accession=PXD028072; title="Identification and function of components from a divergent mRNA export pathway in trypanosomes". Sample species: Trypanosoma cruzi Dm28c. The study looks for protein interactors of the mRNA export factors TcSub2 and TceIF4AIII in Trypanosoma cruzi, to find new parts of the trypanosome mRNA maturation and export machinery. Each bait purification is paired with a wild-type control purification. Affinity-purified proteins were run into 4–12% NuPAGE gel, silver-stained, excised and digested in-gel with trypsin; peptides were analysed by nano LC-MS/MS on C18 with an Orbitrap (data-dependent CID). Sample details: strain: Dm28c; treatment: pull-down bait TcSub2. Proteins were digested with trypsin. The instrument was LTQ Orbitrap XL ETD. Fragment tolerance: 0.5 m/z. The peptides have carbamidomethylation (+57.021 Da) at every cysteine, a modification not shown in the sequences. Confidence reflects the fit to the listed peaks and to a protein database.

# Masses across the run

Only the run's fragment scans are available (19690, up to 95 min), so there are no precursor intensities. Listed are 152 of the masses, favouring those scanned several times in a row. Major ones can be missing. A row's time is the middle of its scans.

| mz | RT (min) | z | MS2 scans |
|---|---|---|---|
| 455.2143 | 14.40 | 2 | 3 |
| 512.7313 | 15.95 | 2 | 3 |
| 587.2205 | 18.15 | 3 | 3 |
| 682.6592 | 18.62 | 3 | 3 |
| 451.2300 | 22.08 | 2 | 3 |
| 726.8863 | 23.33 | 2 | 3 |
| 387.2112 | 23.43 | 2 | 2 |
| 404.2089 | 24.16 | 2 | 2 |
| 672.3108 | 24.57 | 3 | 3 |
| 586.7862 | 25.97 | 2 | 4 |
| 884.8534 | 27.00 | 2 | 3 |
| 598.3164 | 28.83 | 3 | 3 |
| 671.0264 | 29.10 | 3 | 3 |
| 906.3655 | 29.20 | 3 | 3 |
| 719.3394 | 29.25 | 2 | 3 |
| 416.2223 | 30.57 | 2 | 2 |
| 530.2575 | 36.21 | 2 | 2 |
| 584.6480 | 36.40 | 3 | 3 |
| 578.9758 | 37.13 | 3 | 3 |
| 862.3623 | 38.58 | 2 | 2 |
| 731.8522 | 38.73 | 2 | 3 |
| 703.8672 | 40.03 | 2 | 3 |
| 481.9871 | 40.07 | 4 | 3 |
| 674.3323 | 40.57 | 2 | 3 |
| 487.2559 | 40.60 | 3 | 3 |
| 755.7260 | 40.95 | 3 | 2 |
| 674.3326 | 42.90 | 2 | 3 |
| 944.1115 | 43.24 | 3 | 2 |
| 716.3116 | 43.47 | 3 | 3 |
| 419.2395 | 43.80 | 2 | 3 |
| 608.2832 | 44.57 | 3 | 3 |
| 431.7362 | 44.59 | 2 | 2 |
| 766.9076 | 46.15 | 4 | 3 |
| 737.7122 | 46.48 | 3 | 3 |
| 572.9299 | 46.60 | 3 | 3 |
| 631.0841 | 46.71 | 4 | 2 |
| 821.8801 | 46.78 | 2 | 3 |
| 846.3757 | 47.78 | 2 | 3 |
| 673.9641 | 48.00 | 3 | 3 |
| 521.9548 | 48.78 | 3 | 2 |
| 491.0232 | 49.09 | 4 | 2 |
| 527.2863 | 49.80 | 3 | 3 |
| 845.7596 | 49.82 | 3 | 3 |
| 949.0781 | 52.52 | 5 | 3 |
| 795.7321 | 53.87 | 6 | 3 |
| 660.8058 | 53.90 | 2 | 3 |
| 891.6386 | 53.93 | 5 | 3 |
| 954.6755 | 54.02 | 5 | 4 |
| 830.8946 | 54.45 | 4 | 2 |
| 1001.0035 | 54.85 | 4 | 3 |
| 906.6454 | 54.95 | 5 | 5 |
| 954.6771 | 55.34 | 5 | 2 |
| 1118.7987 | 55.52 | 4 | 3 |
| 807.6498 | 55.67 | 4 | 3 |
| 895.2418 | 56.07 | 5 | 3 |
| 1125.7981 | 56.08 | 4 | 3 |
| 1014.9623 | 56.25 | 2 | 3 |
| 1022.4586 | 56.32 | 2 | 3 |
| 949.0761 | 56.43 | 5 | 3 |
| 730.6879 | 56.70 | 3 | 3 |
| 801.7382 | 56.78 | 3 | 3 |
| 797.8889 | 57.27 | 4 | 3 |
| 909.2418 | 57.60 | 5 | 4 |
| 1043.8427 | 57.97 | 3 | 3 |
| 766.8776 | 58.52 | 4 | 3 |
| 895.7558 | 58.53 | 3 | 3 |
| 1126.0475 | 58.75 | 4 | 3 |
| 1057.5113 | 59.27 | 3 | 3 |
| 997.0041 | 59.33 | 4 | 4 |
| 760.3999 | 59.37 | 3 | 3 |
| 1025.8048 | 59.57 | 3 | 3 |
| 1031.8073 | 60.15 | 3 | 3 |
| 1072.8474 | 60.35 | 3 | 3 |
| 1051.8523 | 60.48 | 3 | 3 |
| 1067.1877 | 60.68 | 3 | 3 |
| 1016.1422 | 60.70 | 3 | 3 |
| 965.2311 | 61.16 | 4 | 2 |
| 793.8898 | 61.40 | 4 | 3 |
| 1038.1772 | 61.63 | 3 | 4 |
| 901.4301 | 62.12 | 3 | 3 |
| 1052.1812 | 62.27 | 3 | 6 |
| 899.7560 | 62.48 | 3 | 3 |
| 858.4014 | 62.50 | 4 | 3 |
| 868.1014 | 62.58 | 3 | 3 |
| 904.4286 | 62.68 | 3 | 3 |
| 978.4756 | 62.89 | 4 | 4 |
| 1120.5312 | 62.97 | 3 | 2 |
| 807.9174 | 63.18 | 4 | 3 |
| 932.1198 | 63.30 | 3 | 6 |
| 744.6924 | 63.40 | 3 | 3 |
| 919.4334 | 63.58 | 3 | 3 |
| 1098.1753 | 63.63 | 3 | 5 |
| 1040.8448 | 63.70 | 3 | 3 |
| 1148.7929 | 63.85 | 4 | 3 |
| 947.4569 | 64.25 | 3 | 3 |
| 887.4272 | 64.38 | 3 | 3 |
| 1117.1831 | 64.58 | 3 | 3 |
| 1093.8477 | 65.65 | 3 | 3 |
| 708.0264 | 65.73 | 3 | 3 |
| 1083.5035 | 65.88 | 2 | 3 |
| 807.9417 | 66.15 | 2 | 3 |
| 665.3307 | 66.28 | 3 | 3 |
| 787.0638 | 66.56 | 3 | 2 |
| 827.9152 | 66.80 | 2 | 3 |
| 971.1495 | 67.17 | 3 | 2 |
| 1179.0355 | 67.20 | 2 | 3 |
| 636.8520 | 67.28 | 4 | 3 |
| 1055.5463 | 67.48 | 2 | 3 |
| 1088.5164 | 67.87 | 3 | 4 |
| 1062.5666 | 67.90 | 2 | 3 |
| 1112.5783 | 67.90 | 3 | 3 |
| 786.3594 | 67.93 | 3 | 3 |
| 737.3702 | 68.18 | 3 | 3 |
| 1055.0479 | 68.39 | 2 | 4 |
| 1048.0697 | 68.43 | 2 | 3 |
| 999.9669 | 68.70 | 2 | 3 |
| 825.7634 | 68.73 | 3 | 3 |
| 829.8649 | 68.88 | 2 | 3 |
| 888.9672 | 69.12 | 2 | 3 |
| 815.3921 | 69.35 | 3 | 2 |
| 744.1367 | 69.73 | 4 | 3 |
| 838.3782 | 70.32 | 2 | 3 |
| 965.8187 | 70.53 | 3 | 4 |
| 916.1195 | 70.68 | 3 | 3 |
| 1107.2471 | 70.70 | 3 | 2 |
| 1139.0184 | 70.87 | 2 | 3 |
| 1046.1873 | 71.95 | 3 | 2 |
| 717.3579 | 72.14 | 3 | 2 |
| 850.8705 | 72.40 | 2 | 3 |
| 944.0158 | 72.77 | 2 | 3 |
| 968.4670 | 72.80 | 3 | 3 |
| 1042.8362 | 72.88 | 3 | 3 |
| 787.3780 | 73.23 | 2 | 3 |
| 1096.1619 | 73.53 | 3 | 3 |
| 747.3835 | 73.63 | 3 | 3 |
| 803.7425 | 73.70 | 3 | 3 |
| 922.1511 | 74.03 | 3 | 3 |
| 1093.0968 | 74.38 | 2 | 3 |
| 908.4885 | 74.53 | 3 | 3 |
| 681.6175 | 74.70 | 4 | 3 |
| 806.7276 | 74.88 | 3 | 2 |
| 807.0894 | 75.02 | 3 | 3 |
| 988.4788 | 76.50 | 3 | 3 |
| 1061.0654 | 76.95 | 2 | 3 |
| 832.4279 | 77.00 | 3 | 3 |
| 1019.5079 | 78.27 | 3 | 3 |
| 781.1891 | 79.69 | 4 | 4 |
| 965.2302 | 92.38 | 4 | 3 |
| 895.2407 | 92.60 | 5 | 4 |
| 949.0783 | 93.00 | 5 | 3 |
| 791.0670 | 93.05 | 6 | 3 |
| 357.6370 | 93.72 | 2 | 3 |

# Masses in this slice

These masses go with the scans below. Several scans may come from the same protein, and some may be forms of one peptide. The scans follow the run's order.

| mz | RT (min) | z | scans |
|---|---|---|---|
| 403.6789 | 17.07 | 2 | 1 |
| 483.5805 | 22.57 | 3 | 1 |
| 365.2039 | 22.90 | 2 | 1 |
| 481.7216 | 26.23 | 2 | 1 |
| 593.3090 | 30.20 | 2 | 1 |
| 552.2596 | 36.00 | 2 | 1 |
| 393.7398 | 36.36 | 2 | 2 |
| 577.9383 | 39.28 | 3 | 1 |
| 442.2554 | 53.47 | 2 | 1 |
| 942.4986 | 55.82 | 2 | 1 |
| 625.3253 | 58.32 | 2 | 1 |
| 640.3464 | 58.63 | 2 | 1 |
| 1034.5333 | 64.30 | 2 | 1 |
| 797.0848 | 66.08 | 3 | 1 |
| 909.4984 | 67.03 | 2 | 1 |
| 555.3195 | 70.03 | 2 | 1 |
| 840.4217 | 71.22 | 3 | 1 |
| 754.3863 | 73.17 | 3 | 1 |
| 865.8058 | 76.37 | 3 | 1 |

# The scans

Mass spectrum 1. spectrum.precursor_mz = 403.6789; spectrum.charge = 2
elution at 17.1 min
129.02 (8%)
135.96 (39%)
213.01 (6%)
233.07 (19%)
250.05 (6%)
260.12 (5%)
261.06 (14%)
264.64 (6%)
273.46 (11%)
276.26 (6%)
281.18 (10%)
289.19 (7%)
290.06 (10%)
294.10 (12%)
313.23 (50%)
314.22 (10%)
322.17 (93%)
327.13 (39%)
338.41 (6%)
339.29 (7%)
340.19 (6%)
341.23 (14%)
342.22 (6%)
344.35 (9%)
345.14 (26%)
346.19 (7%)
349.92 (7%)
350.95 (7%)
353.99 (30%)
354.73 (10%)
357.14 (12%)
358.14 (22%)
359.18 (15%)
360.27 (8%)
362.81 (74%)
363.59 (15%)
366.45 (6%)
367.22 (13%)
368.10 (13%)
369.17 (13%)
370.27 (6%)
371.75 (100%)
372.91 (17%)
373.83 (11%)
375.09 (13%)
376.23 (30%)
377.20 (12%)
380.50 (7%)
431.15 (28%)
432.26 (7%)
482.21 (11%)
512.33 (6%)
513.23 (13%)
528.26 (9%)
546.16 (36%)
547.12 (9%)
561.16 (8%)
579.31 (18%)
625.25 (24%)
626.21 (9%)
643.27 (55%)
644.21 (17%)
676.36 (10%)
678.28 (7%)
Peaks accounted for: no ion series assigned
Shortlist: not identified

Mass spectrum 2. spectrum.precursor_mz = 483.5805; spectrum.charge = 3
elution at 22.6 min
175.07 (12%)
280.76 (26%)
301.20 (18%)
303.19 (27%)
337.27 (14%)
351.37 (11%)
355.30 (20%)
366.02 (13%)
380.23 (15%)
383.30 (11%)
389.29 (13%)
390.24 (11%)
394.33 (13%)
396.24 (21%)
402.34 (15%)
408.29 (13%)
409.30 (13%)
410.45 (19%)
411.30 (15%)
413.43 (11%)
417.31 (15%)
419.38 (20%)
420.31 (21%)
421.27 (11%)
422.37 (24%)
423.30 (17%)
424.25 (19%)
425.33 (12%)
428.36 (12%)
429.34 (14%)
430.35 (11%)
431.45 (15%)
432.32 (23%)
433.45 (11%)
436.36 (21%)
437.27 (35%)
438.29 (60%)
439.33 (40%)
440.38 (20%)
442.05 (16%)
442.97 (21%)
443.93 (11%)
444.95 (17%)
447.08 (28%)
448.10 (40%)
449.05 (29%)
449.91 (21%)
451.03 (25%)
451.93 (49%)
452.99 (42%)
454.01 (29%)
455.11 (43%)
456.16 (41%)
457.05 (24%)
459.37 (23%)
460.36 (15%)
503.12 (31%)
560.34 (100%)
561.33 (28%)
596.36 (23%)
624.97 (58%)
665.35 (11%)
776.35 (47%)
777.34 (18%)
Peaks accounted for:
y1 175.07
y2 303.19
y3 432.32
y4 503.12
y5 560.34
y7^2+ 366.02
y8^2+ 394.33
b8 776.35
y5 isotope 561.33
b8 isotope 777.34
Shortlist:
- RMETSGGGLGAEKR (99%)
Protein: Nuclear segregation protein (TCDM_00418, V5BS50)

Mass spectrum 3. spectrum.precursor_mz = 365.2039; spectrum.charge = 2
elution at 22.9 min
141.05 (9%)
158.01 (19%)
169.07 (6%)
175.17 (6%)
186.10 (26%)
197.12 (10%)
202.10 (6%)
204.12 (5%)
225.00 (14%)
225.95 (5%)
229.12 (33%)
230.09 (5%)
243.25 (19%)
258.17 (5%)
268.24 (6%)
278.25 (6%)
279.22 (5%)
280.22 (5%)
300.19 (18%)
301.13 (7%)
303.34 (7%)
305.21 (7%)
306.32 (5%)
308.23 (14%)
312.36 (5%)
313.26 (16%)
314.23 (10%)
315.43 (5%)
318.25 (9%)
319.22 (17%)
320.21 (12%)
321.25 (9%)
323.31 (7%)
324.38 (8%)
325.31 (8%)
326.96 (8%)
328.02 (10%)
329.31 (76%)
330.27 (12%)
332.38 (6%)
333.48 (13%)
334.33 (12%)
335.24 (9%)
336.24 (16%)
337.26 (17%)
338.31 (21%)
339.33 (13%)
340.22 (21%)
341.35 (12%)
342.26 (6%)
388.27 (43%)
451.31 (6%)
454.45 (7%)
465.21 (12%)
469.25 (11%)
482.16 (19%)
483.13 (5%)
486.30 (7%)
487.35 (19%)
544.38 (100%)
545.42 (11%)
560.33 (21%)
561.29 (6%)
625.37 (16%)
Peaks accounted for:
y1 175.17
y3 388.27
y4 487.35
y5 544.38
y6^2+ 308.23
b2 186.10
b3 243.25
b4 342.26
b2-NH3 169.07
y5 isotope 545.42
Shortlist:
- NAGVNVR (95%)
Protein: T-complex protein 1 subunit delta (TCDM_09015, V5AR01)

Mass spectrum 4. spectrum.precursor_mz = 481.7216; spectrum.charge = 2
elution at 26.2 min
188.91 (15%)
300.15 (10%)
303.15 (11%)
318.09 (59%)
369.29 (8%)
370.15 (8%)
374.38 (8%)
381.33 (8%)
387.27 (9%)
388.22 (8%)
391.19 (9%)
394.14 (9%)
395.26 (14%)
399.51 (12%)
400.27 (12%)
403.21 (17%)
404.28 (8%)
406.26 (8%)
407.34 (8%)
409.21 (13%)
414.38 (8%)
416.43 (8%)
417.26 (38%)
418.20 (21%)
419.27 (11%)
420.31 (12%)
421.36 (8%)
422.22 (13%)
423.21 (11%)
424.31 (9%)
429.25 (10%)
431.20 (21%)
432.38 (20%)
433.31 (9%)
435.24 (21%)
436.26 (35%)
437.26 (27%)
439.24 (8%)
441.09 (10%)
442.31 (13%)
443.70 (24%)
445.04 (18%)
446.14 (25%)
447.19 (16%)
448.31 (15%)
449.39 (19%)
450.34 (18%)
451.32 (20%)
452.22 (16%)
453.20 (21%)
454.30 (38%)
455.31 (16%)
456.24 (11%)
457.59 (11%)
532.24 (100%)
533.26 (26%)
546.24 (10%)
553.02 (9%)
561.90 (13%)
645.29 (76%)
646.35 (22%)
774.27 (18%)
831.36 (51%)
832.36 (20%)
Peaks accounted for:
y2 303.15
y3 417.26
y4 532.24
y5 645.29
y6 774.27
y7 831.36
y7^2+ 416.43
b2 188.91
b3 318.09
b4 431.20
b5 546.24
b3-H2O 300.15
y4 isotope 533.26
y5 isotope 646.35
y7 isotope 832.36
Shortlist:
- MGEIDNQR (99%)
Protein: Nuclear segregation protein (TCDM_00418, V5BS50)

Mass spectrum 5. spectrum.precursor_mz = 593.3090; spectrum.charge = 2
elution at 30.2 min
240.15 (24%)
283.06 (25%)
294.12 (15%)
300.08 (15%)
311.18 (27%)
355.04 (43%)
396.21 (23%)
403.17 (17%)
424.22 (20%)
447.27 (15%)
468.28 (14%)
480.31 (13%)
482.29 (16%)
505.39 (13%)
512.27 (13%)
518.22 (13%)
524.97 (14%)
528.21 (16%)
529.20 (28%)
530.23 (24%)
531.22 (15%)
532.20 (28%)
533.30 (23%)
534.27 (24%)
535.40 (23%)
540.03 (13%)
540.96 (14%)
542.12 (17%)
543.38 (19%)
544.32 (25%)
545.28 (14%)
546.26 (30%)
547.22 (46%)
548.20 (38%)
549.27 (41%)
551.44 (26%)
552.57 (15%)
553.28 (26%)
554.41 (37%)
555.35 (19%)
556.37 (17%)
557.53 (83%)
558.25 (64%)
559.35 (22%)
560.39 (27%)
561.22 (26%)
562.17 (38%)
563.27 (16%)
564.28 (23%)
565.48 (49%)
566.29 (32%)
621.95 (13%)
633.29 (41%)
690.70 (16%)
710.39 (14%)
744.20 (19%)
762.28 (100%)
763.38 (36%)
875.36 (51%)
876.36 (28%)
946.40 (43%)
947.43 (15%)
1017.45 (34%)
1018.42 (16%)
Peaks accounted for:
y4 403.17
y5 532.20
y6 633.29
y7 762.28
y8 875.36
y9 946.40
y10 1017.45
y11^2+ 558.25
b3 240.15
b4 311.18
b5 424.22
b6 553.28
a4 283.06
a5 396.21
y7 isotope 763.38
y8 isotope 876.36
y9 isotope 947.43
y10 isotope 1018.42
Shortlist:
- APAAIETEAANK (99%)
Protein: Uncharacterized protein (TCDM_04953, V5AZY0)

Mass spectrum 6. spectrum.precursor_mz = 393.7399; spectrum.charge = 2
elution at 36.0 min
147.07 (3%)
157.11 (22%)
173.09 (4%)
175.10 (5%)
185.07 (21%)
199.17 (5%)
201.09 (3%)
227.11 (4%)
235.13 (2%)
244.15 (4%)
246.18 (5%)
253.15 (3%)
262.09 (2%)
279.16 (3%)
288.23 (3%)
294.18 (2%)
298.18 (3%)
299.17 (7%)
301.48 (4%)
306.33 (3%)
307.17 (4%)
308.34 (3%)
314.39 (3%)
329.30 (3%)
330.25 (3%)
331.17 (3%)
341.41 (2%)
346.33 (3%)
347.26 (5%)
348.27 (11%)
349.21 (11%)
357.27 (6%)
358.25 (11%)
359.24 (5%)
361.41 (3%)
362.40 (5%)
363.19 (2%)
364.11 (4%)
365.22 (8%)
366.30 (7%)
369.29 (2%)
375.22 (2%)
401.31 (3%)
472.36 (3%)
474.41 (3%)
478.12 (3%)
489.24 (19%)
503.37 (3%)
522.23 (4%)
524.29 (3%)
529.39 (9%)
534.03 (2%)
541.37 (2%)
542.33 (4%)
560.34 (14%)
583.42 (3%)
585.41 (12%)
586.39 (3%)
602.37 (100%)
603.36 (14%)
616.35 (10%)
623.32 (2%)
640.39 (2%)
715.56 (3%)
Peaks accounted for:
y1 147.07
y2 246.18
y3 375.22
y4 489.24
y5 602.37
b2 185.07
b3 298.18
b5 541.37
b6 640.39
y5-NH3 585.41
y6-H2O^2+ 349.21
b5-NH3 524.29
b6-NH3 623.32
a2 157.11
y6^2+ or y3-NH3 358.25
y5-NH3 isotope 586.39
y5 isotope 603.36
Shortlist:
- ALLNEVK (95%)
Protein: Nuclear segregation protein (TCDM_00418, V5BS50)

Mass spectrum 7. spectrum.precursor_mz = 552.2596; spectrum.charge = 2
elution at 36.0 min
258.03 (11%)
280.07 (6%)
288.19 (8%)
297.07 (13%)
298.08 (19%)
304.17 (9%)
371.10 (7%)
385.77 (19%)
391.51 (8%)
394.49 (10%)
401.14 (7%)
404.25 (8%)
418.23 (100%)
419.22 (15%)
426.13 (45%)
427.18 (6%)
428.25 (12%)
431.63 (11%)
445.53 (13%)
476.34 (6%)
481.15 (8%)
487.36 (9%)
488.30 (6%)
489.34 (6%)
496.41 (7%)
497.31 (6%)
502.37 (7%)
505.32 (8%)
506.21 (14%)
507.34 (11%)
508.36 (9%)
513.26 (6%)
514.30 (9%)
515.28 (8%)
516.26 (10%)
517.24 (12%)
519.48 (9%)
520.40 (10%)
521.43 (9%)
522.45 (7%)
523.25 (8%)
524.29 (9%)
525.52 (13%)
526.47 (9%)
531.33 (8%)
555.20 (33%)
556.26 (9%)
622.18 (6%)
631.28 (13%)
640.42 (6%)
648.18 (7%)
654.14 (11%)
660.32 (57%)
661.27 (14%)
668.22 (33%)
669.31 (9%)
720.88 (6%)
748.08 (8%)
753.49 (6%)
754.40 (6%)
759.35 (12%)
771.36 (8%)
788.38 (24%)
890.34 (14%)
Peaks accounted for:
y2 304.17
y3 418.23
y4 531.33
y5 660.32
y6 788.38
y3-NH3 401.14
y4-H2O 513.26
y4-NH3 514.30
y6-NH3 771.36
b2-H2O 298.08
b3-H2O 426.13
b4-H2O 555.20
b5-H2O 668.22
a2 288.19
y3 isotope 419.22
b4-H2O isotope 556.26
y5 isotope 661.27
Shortlist:
- EWQEINER (98%)
Protein: Nuclear segregation protein (TCDM_00418, V5BS50)

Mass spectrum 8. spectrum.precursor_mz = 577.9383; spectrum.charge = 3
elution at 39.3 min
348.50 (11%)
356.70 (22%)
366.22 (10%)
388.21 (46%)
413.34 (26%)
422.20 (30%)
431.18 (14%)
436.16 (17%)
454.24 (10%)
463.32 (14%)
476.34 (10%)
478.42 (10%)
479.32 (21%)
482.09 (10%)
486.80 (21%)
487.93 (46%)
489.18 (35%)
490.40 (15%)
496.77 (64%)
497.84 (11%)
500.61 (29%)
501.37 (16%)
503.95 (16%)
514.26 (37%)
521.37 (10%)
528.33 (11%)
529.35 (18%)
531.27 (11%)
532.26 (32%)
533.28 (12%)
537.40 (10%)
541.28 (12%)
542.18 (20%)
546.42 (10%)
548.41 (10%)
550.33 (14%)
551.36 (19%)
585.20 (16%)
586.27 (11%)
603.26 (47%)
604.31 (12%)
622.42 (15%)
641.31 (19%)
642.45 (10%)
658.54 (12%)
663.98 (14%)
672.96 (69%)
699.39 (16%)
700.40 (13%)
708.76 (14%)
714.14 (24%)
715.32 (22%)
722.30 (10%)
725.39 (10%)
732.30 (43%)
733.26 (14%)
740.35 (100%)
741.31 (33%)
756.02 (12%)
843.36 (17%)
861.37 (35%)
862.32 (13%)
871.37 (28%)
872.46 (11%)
Peaks accounted for:
y4 388.21
y5 489.18
y6 603.26
y7 732.30
y8 861.37
y8^2+ 431.18
y9^2+ 496.77
y10^2+ 546.42
b6 641.31
b7 740.35
b8 871.37
b8^2+ 436.16
b11^2+ 622.42
b12^2+ 672.96
b7-H2O 722.30
y6 isotope 604.31
b6 isotope 642.45
y7 isotope 733.26
b7 isotope 741.31
y8 isotope 862.32
b8 isotope 872.46
Shortlist:
- FGHADLVMEENTPSGK (99%)
Protein: T-complex protein 1 subunit delta (TCDM_09015, V5AR01)

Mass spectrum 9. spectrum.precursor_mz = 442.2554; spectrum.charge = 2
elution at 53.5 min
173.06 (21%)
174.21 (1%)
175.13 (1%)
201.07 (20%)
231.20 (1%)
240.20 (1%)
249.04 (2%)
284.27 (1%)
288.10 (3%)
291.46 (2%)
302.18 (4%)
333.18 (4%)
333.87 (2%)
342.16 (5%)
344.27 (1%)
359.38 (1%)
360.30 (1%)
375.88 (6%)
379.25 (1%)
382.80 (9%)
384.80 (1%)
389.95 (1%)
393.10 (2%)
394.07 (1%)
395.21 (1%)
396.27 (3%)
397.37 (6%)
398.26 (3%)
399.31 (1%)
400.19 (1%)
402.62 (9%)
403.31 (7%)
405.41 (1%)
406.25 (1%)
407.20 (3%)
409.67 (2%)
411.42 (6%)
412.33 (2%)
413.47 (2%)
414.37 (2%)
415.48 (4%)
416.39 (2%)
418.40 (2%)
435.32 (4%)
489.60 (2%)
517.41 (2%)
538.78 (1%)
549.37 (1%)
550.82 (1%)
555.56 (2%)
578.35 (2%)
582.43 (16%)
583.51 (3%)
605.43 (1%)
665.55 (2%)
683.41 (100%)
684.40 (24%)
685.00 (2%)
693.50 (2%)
Peaks accounted for:
y2 288.10
y3 435.32
y4 582.43
y5 683.41
b2 201.07
b3 302.18
y6-H2O^2+ 382.80
b5-H2O 578.35
a2 173.06
y4 isotope 583.51
y5 isotope 684.40
Shortlist:
- TVTFFLR (95%)
Protein: T-complex protein 1 subunit delta (TCDM_09015, V5AR01)

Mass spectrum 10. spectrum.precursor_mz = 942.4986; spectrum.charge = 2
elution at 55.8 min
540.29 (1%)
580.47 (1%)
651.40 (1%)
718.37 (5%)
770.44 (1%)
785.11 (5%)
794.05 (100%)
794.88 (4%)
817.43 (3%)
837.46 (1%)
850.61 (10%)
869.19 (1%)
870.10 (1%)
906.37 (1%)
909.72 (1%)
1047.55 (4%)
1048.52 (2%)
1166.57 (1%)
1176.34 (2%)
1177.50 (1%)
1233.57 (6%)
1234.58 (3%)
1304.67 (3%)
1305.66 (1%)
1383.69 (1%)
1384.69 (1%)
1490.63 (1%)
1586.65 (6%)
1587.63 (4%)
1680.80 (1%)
Peaks accounted for:
y6 718.37
y7 817.43
y9 1047.55
y11 1233.57
y12 1304.67
y16 1586.65
y16^2+ 794.05
y17^2+ 850.61
b8 651.40
b10 837.46
b13 1166.57
b17 1680.80
y5-H2O 540.29
y16-H2O^2+ 785.11
y9 isotope 1048.52
y11 isotope 1234.58
y12 isotope 1305.66
y16 isotope 1587.63
Shortlist:
- AIIPGGAAGETEVCLQLGK (99%)
Protein: T-complex protein 1 subunit delta (TCDM_09015, V5AR01)

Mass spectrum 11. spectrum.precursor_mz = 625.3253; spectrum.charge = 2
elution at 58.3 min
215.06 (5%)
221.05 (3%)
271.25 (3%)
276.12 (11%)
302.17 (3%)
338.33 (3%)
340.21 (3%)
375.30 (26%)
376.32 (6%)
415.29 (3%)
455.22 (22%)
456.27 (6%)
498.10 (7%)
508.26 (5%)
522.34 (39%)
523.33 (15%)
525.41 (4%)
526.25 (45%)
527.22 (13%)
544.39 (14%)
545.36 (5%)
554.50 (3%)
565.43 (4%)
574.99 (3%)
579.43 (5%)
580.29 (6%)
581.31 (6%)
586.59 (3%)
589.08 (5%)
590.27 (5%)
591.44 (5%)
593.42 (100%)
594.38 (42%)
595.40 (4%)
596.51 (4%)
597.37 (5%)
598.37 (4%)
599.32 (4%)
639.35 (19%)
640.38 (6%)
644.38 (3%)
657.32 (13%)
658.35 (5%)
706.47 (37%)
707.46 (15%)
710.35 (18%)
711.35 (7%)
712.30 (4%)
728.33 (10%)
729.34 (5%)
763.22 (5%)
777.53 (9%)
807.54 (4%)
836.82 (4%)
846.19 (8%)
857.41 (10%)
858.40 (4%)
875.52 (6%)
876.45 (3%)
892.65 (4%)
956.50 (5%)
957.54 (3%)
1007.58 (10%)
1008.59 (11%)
Peaks accounted for:
y2 276.12
y3 375.30
y4 522.34
y5 593.42
y6 706.47
y7 777.53
y8 892.65
y9 1007.58
b5 544.39
b6 657.32
b7 728.33
b3-H2O 340.21
b4-H2O 455.22
b5-H2O 526.25
b6-H2O 639.35
b7-H2O 710.35
b8-H2O 857.41
b9-H2O 956.50
y3 isotope 376.32
b4-H2O isotope 456.27
y4 isotope 523.33
b5-H2O isotope 527.22
b5 isotope 545.36
y5 isotope 594.38
b6-H2O isotope 640.38
b6 isotope 658.35
y6 isotope 707.46
b7-H2O isotope 711.35
b7 isotope 729.34
b8-H2O isotope 858.40
b9-H2O isotope 957.54
Shortlist:
- EIDDAIAFVTR (99%)
Protein: Nuclear segregation protein (TCDM_00418, V5BS50)

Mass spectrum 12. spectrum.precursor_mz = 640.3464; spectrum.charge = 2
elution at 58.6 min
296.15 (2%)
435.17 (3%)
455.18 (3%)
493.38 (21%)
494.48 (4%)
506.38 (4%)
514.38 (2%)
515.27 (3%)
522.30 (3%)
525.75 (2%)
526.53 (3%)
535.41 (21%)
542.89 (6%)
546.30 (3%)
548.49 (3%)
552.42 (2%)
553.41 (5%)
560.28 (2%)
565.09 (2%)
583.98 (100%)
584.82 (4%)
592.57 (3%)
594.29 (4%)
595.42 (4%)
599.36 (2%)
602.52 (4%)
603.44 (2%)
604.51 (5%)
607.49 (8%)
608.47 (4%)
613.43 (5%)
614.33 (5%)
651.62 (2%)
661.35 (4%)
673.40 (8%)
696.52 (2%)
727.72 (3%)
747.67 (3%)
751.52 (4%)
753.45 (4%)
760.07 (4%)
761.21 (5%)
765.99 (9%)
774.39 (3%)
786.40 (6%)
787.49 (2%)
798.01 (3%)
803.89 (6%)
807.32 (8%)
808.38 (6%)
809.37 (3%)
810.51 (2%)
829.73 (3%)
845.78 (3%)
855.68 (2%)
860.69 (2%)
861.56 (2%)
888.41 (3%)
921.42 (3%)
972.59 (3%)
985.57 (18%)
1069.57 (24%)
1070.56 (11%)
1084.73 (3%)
Peaks accounted for:
y5 455.18
y7 673.40
y8 786.40
y9 972.59
y10 1069.57
y10^2+ 535.41
y11^2+ 583.98
b5 607.49
y8 isotope 787.49
y10 isotope 1070.56
Shortlist:
- IPPWLSMPGGPK (90%)
Protein: Nuclear segregation protein (TCDM_00418, V5BS50)

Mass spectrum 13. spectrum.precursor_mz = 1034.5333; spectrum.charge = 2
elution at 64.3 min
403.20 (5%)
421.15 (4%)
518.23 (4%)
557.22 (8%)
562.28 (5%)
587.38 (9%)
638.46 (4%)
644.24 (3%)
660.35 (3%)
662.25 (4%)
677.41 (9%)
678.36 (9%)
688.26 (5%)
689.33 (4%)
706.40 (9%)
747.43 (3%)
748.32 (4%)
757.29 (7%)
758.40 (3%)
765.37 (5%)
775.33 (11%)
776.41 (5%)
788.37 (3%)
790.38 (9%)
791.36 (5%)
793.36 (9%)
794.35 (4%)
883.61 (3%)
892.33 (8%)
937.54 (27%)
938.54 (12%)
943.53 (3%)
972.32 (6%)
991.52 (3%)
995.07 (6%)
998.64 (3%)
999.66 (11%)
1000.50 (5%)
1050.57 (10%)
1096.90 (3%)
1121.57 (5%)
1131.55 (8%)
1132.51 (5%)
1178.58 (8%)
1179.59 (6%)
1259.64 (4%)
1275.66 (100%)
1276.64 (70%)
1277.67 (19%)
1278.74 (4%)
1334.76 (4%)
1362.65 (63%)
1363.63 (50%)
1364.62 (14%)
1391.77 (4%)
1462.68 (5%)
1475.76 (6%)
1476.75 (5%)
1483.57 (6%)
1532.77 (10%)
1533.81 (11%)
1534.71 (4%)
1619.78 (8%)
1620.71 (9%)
Peaks accounted for:
y5 562.28
y6 677.41
y7 790.38
y8 937.54
y9 1050.57
y10 1121.57
y11 1178.58
y12 1275.66
y12^2+ 638.46
y13 1362.65
y14 1475.76
y15 1532.77
y16 1619.78
b7 706.40
b8 793.36
b12 1131.55
b14 1391.77
b16 1620.71
y6-NH3 660.35
b5-H2O 518.23
b7-H2O 688.26
b8-H2O 775.33
a4 421.15
a8 765.37
b8-H2O isotope 776.41
y7 isotope 791.36
b8 isotope 794.35
y8 isotope 938.54
b12 isotope 1132.51
y11 isotope 1179.59
y12 isotope 1276.64
y13 isotope 1363.63
y14 isotope 1476.75
y15 isotope 1533.81
Shortlist:
- EGVYSGISPGAIFIDNSTIK (99%)
Protein: 2-hydroxy-3-oxopropionate reductase (TCDM_06272, V5DD27)

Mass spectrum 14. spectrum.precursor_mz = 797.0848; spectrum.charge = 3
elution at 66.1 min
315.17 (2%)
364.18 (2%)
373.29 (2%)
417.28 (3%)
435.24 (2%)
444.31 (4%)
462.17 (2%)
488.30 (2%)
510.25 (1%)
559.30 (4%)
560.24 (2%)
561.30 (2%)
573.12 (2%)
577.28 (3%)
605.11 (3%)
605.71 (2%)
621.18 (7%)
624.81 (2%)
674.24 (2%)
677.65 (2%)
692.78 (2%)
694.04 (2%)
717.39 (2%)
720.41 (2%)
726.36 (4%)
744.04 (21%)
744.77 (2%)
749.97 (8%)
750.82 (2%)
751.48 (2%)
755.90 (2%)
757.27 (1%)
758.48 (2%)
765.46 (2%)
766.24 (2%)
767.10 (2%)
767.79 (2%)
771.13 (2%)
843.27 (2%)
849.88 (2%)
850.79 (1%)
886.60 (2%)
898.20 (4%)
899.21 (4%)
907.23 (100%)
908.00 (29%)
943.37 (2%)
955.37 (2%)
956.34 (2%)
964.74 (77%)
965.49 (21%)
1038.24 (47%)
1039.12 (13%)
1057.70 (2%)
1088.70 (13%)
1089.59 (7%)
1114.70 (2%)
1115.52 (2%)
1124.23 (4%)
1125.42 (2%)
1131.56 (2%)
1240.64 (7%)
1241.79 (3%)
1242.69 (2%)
Peaks accounted for:
y12 1240.64
y17^2+ 907.23
y17^3+ 605.11
y18^2+ 964.74
y19^2+ 1038.24
y20^2+ 1088.70
y21^2+ 1124.23
b5 462.17
b6 577.28
b6-H2O 559.30
b11-H2O 1131.56
y12 isotope 1241.79
Shortlist:
- AAATFDPTNFLPEGAVLLNDGKK (99%)
Protein: Nuclear segregation protein (TCDM_00418, V5BS50)

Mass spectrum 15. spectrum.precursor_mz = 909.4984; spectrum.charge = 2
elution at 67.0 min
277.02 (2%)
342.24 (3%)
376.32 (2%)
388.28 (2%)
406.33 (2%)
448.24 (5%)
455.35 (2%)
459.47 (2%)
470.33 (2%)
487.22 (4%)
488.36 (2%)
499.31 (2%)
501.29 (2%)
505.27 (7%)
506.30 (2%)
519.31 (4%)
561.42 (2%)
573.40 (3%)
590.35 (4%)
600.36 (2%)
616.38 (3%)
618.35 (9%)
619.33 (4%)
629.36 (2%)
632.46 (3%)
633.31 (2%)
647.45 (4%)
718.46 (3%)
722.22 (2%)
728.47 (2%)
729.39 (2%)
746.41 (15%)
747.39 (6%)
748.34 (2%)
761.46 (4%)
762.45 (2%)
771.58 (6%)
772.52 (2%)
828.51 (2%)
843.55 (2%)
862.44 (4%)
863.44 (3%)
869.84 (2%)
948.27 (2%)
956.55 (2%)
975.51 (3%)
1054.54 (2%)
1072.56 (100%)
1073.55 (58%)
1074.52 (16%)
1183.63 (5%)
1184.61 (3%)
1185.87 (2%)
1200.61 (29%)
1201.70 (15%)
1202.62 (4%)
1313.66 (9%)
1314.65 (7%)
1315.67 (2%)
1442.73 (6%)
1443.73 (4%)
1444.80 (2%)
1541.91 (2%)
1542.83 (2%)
Peaks accounted for:
y4 448.24
y5 561.42
y6 632.46
y7 761.46
y8 862.44
y9 975.51
y10 1072.56
y11 1200.61
y12 1313.66
y13 1442.73
y14^2+ 771.58
b2 277.02
b3 376.32
b4 505.27
b5 618.35
b6 746.41
b8 956.55
y10-H2O 1054.54
y11-NH3 1183.63
b4-H2O 487.22
b5-H2O 600.36
b6-H2O 728.47
b6-NH3 729.39
a5 590.35
a6 718.46
b4-H2O isotope 488.36
b4 isotope 506.30
b5 isotope 619.33
b6 isotope 747.39
y7 isotope 762.45
y10 isotope 1073.55
y11-NH3 isotope 1184.61
y11 isotope 1201.70
y12 isotope 1314.65
y13 isotope 1443.73
Shortlist:
- YLVELQPLTEAITEAK (99%)
Protein: Nuclear segregation protein (TCDM_00418, V5BS50)

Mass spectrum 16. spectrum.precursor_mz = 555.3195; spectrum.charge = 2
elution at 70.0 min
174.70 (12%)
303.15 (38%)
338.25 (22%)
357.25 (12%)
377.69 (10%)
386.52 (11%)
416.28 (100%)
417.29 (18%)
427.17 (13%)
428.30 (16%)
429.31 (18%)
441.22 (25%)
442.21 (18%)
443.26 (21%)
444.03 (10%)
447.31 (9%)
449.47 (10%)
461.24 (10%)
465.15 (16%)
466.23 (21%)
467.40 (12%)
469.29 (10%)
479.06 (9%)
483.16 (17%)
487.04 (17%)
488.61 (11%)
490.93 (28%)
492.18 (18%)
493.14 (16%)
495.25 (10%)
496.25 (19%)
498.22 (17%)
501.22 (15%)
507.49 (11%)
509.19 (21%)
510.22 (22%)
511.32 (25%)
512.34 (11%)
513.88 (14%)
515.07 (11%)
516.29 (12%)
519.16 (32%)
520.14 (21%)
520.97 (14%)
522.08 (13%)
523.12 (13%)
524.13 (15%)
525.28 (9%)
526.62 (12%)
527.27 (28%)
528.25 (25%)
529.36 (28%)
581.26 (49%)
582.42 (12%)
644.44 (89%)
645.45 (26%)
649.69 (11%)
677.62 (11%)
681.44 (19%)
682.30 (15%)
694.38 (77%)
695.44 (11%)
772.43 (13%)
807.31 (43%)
Peaks accounted for:
y2 303.15
y3 416.28
y4 529.36
y5 644.44
y6 772.43
b3 338.25
b4 466.23
b5 581.26
b6 694.38
y3 isotope 417.29
b5 isotope 582.42
y5 isotope 645.45
b6 isotope 695.44
Shortlist:
- [Gln->pyro-Glu]-QLLQDIIQR (99%)
Protein: AAA+ ATPase domain-containing protein (TCDM_00787, V5BAM4)

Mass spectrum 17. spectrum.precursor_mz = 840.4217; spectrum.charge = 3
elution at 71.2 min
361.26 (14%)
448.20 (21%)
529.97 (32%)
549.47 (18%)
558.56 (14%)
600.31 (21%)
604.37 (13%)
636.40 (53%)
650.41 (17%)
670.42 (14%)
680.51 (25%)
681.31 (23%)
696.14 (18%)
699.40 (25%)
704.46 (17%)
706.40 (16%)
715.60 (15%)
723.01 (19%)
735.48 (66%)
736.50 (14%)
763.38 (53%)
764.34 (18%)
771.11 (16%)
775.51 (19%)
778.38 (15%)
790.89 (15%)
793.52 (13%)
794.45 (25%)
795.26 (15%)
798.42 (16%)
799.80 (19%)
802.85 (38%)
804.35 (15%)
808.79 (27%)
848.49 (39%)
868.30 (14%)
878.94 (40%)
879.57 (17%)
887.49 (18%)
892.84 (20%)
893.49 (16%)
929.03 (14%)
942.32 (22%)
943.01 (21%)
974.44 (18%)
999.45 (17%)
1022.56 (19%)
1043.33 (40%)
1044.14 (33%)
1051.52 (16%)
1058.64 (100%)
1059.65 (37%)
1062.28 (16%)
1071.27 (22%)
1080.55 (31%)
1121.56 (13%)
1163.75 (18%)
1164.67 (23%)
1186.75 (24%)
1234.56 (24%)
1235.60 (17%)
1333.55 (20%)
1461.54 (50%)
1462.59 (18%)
Peaks accounted for:
y3 361.26
y4 448.20
y5 549.47
y6 636.40
y7 735.48
y8 848.49
y10 1058.64
y10^2+ 529.97
y11 1186.75
y16^2+ 878.94
y19^2+ 1051.52
b7 763.38
b11 1234.56
b12 1333.55
b13 1461.54
b14-H2O^2+ 771.11
b20-H2O^2+ 1071.27
y7 isotope 736.50
b7 isotope 764.34
y10 isotope 1059.65
b11 isotope 1235.60
b13 isotope 1462.59
Shortlist:
- GCVTDMVEENVVQPLLVSTSSVR (99%)
Protein: T-complex protein 1 subunit delta (TCDM_09015, V5AR01)

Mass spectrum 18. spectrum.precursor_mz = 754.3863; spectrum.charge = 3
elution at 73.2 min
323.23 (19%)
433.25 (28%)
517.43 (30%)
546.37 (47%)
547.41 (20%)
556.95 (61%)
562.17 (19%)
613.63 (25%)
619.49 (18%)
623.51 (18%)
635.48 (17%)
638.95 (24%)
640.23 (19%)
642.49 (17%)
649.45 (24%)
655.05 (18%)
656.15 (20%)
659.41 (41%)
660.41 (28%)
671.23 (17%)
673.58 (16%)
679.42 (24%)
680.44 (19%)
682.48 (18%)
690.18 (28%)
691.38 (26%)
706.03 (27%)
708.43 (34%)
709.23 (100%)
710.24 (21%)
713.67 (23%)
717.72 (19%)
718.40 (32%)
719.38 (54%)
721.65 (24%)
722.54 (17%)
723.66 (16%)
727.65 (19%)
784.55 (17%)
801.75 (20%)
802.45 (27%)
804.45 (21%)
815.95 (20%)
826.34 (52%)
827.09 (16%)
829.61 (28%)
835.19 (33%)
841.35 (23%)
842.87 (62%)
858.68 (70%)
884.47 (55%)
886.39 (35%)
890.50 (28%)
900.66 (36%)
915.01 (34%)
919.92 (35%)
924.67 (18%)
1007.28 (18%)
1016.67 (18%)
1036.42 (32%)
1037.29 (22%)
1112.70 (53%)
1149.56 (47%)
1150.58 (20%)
Against scan 14, the neutral mass is about 128.10 Da lighter. Moved by the same mass, divided by the ion's charge: scan 14's y12 to 1112.70 (y11 here), y17^2+ to 842.87 (y16^2+ here), y18^2+ to 900.66 (y17^2+ here).
Peaks accounted for:
y4 433.25
y5 546.37
y6 659.41
y8 829.61
y9 886.39
y11 1112.70
y11^2+ 556.95
y12^2+ 613.63
y16^2+ 842.87
y17^2+ 900.66
b10 1036.42
b11 1149.56
b17^2+ 858.68
b18^2+ 915.01
b13-H2O^2+ 679.42
y5 isotope 547.41
b10 isotope 1037.29
b11 isotope 1150.58
Shortlist:
- AAATFDPTNFLPEGAVLLNDGK (90%)
Protein: Nuclear segregation protein (TCDM_00418, V5BS50)

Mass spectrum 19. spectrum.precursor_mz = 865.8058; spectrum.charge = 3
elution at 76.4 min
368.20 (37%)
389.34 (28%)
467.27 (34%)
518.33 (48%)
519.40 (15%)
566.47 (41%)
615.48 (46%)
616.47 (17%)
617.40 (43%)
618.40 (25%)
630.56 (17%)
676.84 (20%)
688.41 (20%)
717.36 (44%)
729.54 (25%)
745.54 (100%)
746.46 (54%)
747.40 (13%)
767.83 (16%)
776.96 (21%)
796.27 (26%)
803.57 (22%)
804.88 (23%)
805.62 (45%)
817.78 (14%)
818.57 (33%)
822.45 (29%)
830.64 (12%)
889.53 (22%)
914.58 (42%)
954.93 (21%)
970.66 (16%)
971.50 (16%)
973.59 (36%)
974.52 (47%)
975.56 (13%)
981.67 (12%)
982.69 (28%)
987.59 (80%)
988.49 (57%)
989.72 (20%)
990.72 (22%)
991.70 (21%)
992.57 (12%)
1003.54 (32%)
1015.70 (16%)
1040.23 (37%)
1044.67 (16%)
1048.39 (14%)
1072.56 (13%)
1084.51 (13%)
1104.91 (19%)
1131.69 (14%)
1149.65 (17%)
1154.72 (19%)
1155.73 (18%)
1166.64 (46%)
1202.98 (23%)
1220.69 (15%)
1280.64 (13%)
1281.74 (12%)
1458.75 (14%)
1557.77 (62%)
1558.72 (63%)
Peaks accounted for:
y3 389.34
y4 518.33
y5 617.40
y6 688.41
y7 745.54
y9 973.59
y10 1044.67
y11 1131.69
y11^2+ 566.47
y16^2+ 804.88
b5 615.48
b6 729.54
b8 987.59
b9 1084.51
b11 1280.64
b12^2+ 676.84
b18^2+ 954.93
b22^2+ 1154.72
b8-NH3 970.66
y4 isotope 519.40
b5 isotope 616.47
y7 isotope 746.46
b8 isotope 988.49
b11 isotope 1281.74
Shortlist:
- LFQLINEEPPVALSAIDGAVETIR (99%)
Protein: Nuclear segregation protein (TCDM_00418, V5BS50)

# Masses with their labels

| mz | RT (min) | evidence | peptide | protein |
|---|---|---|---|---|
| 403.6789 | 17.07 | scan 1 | not assigned | - |
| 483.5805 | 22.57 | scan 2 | RMETSGGGLGAEKR | Nuclear segregation protein (V5BS50) |
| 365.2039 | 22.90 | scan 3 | NAGVNVR | T-complex protein 1 subunit delta (V5AR01) |
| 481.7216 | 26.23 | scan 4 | MGEIDNQR | Nuclear segregation protein (V5BS50) |
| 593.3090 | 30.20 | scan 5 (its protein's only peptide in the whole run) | APAAIETEAANK | Uncharacterized protein (V5AZY0) (rests on one peptide) |
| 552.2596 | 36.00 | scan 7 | EWQEINER | Nuclear segregation protein (V5BS50) |
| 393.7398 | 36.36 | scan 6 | ALLNEVK | Nuclear segregation protein (V5BS50) |
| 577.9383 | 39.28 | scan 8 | FGHADLVMEENTPSGK | T-complex protein 1 subunit delta (V5AR01) |
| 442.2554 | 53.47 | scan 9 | TVTFFLR | T-complex protein 1 subunit delta (V5AR01) |
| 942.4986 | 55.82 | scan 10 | AIIPGGAAGETEVCLQLGK | T-complex protein 1 subunit delta (V5AR01) |
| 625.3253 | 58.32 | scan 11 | EIDDAIAFVTR | Nuclear segregation protein (V5BS50) |
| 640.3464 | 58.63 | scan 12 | IPPWLSMPGGPK | Nuclear segregation protein (V5BS50) |
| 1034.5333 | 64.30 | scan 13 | EGVYSGISPGAIFIDNSTIK | 2-hydroxy-3-oxopropionate reductase (V5DD27) |
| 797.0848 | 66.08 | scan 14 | AAATFDPTNFLPEGAVLLNDGKK | Nuclear segregation protein (V5BS50) |
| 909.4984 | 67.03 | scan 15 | YLVELQPLTEAITEAK | Nuclear segregation protein (V5BS50) |
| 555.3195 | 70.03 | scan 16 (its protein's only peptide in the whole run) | [Gln->pyro-Glu]-QLLQDIIQR | AAA+ ATPase domain-containing protein (V5BAM4) (rests on one peptide) |
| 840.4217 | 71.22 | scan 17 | GCVTDMVEENVVQPLLVSTSSVR | T-complex protein 1 subunit delta (V5AR01) |
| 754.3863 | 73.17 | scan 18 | AAATFDPTNFLPEGAVLLNDGK | Nuclear segregation protein (V5BS50) |
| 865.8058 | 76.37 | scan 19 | LFQLINEEPPVALSAIDGAVETIR | Nuclear segregation protein (V5BS50) |

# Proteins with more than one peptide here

- Scans 2, 4, 6, 7, 11, 12, 14, 15, 18 and 19: 10 peptides of Nuclear segregation protein (TCDM_00418, V5BS50). These scans cover residues 17-28, 48-54, 80-87, 130-154, 168-183, 192-199, 345-367 and 409-432 of its 502 residues.
- Scans 3, 8, 9, 10 and 17: 5 peptides of T-complex protein 1 subunit delta (TCDM_09015, V5AR01). These scans cover residues 344-359, 381-387, 416-434, 487-493 and 495-517 of its 537 residues.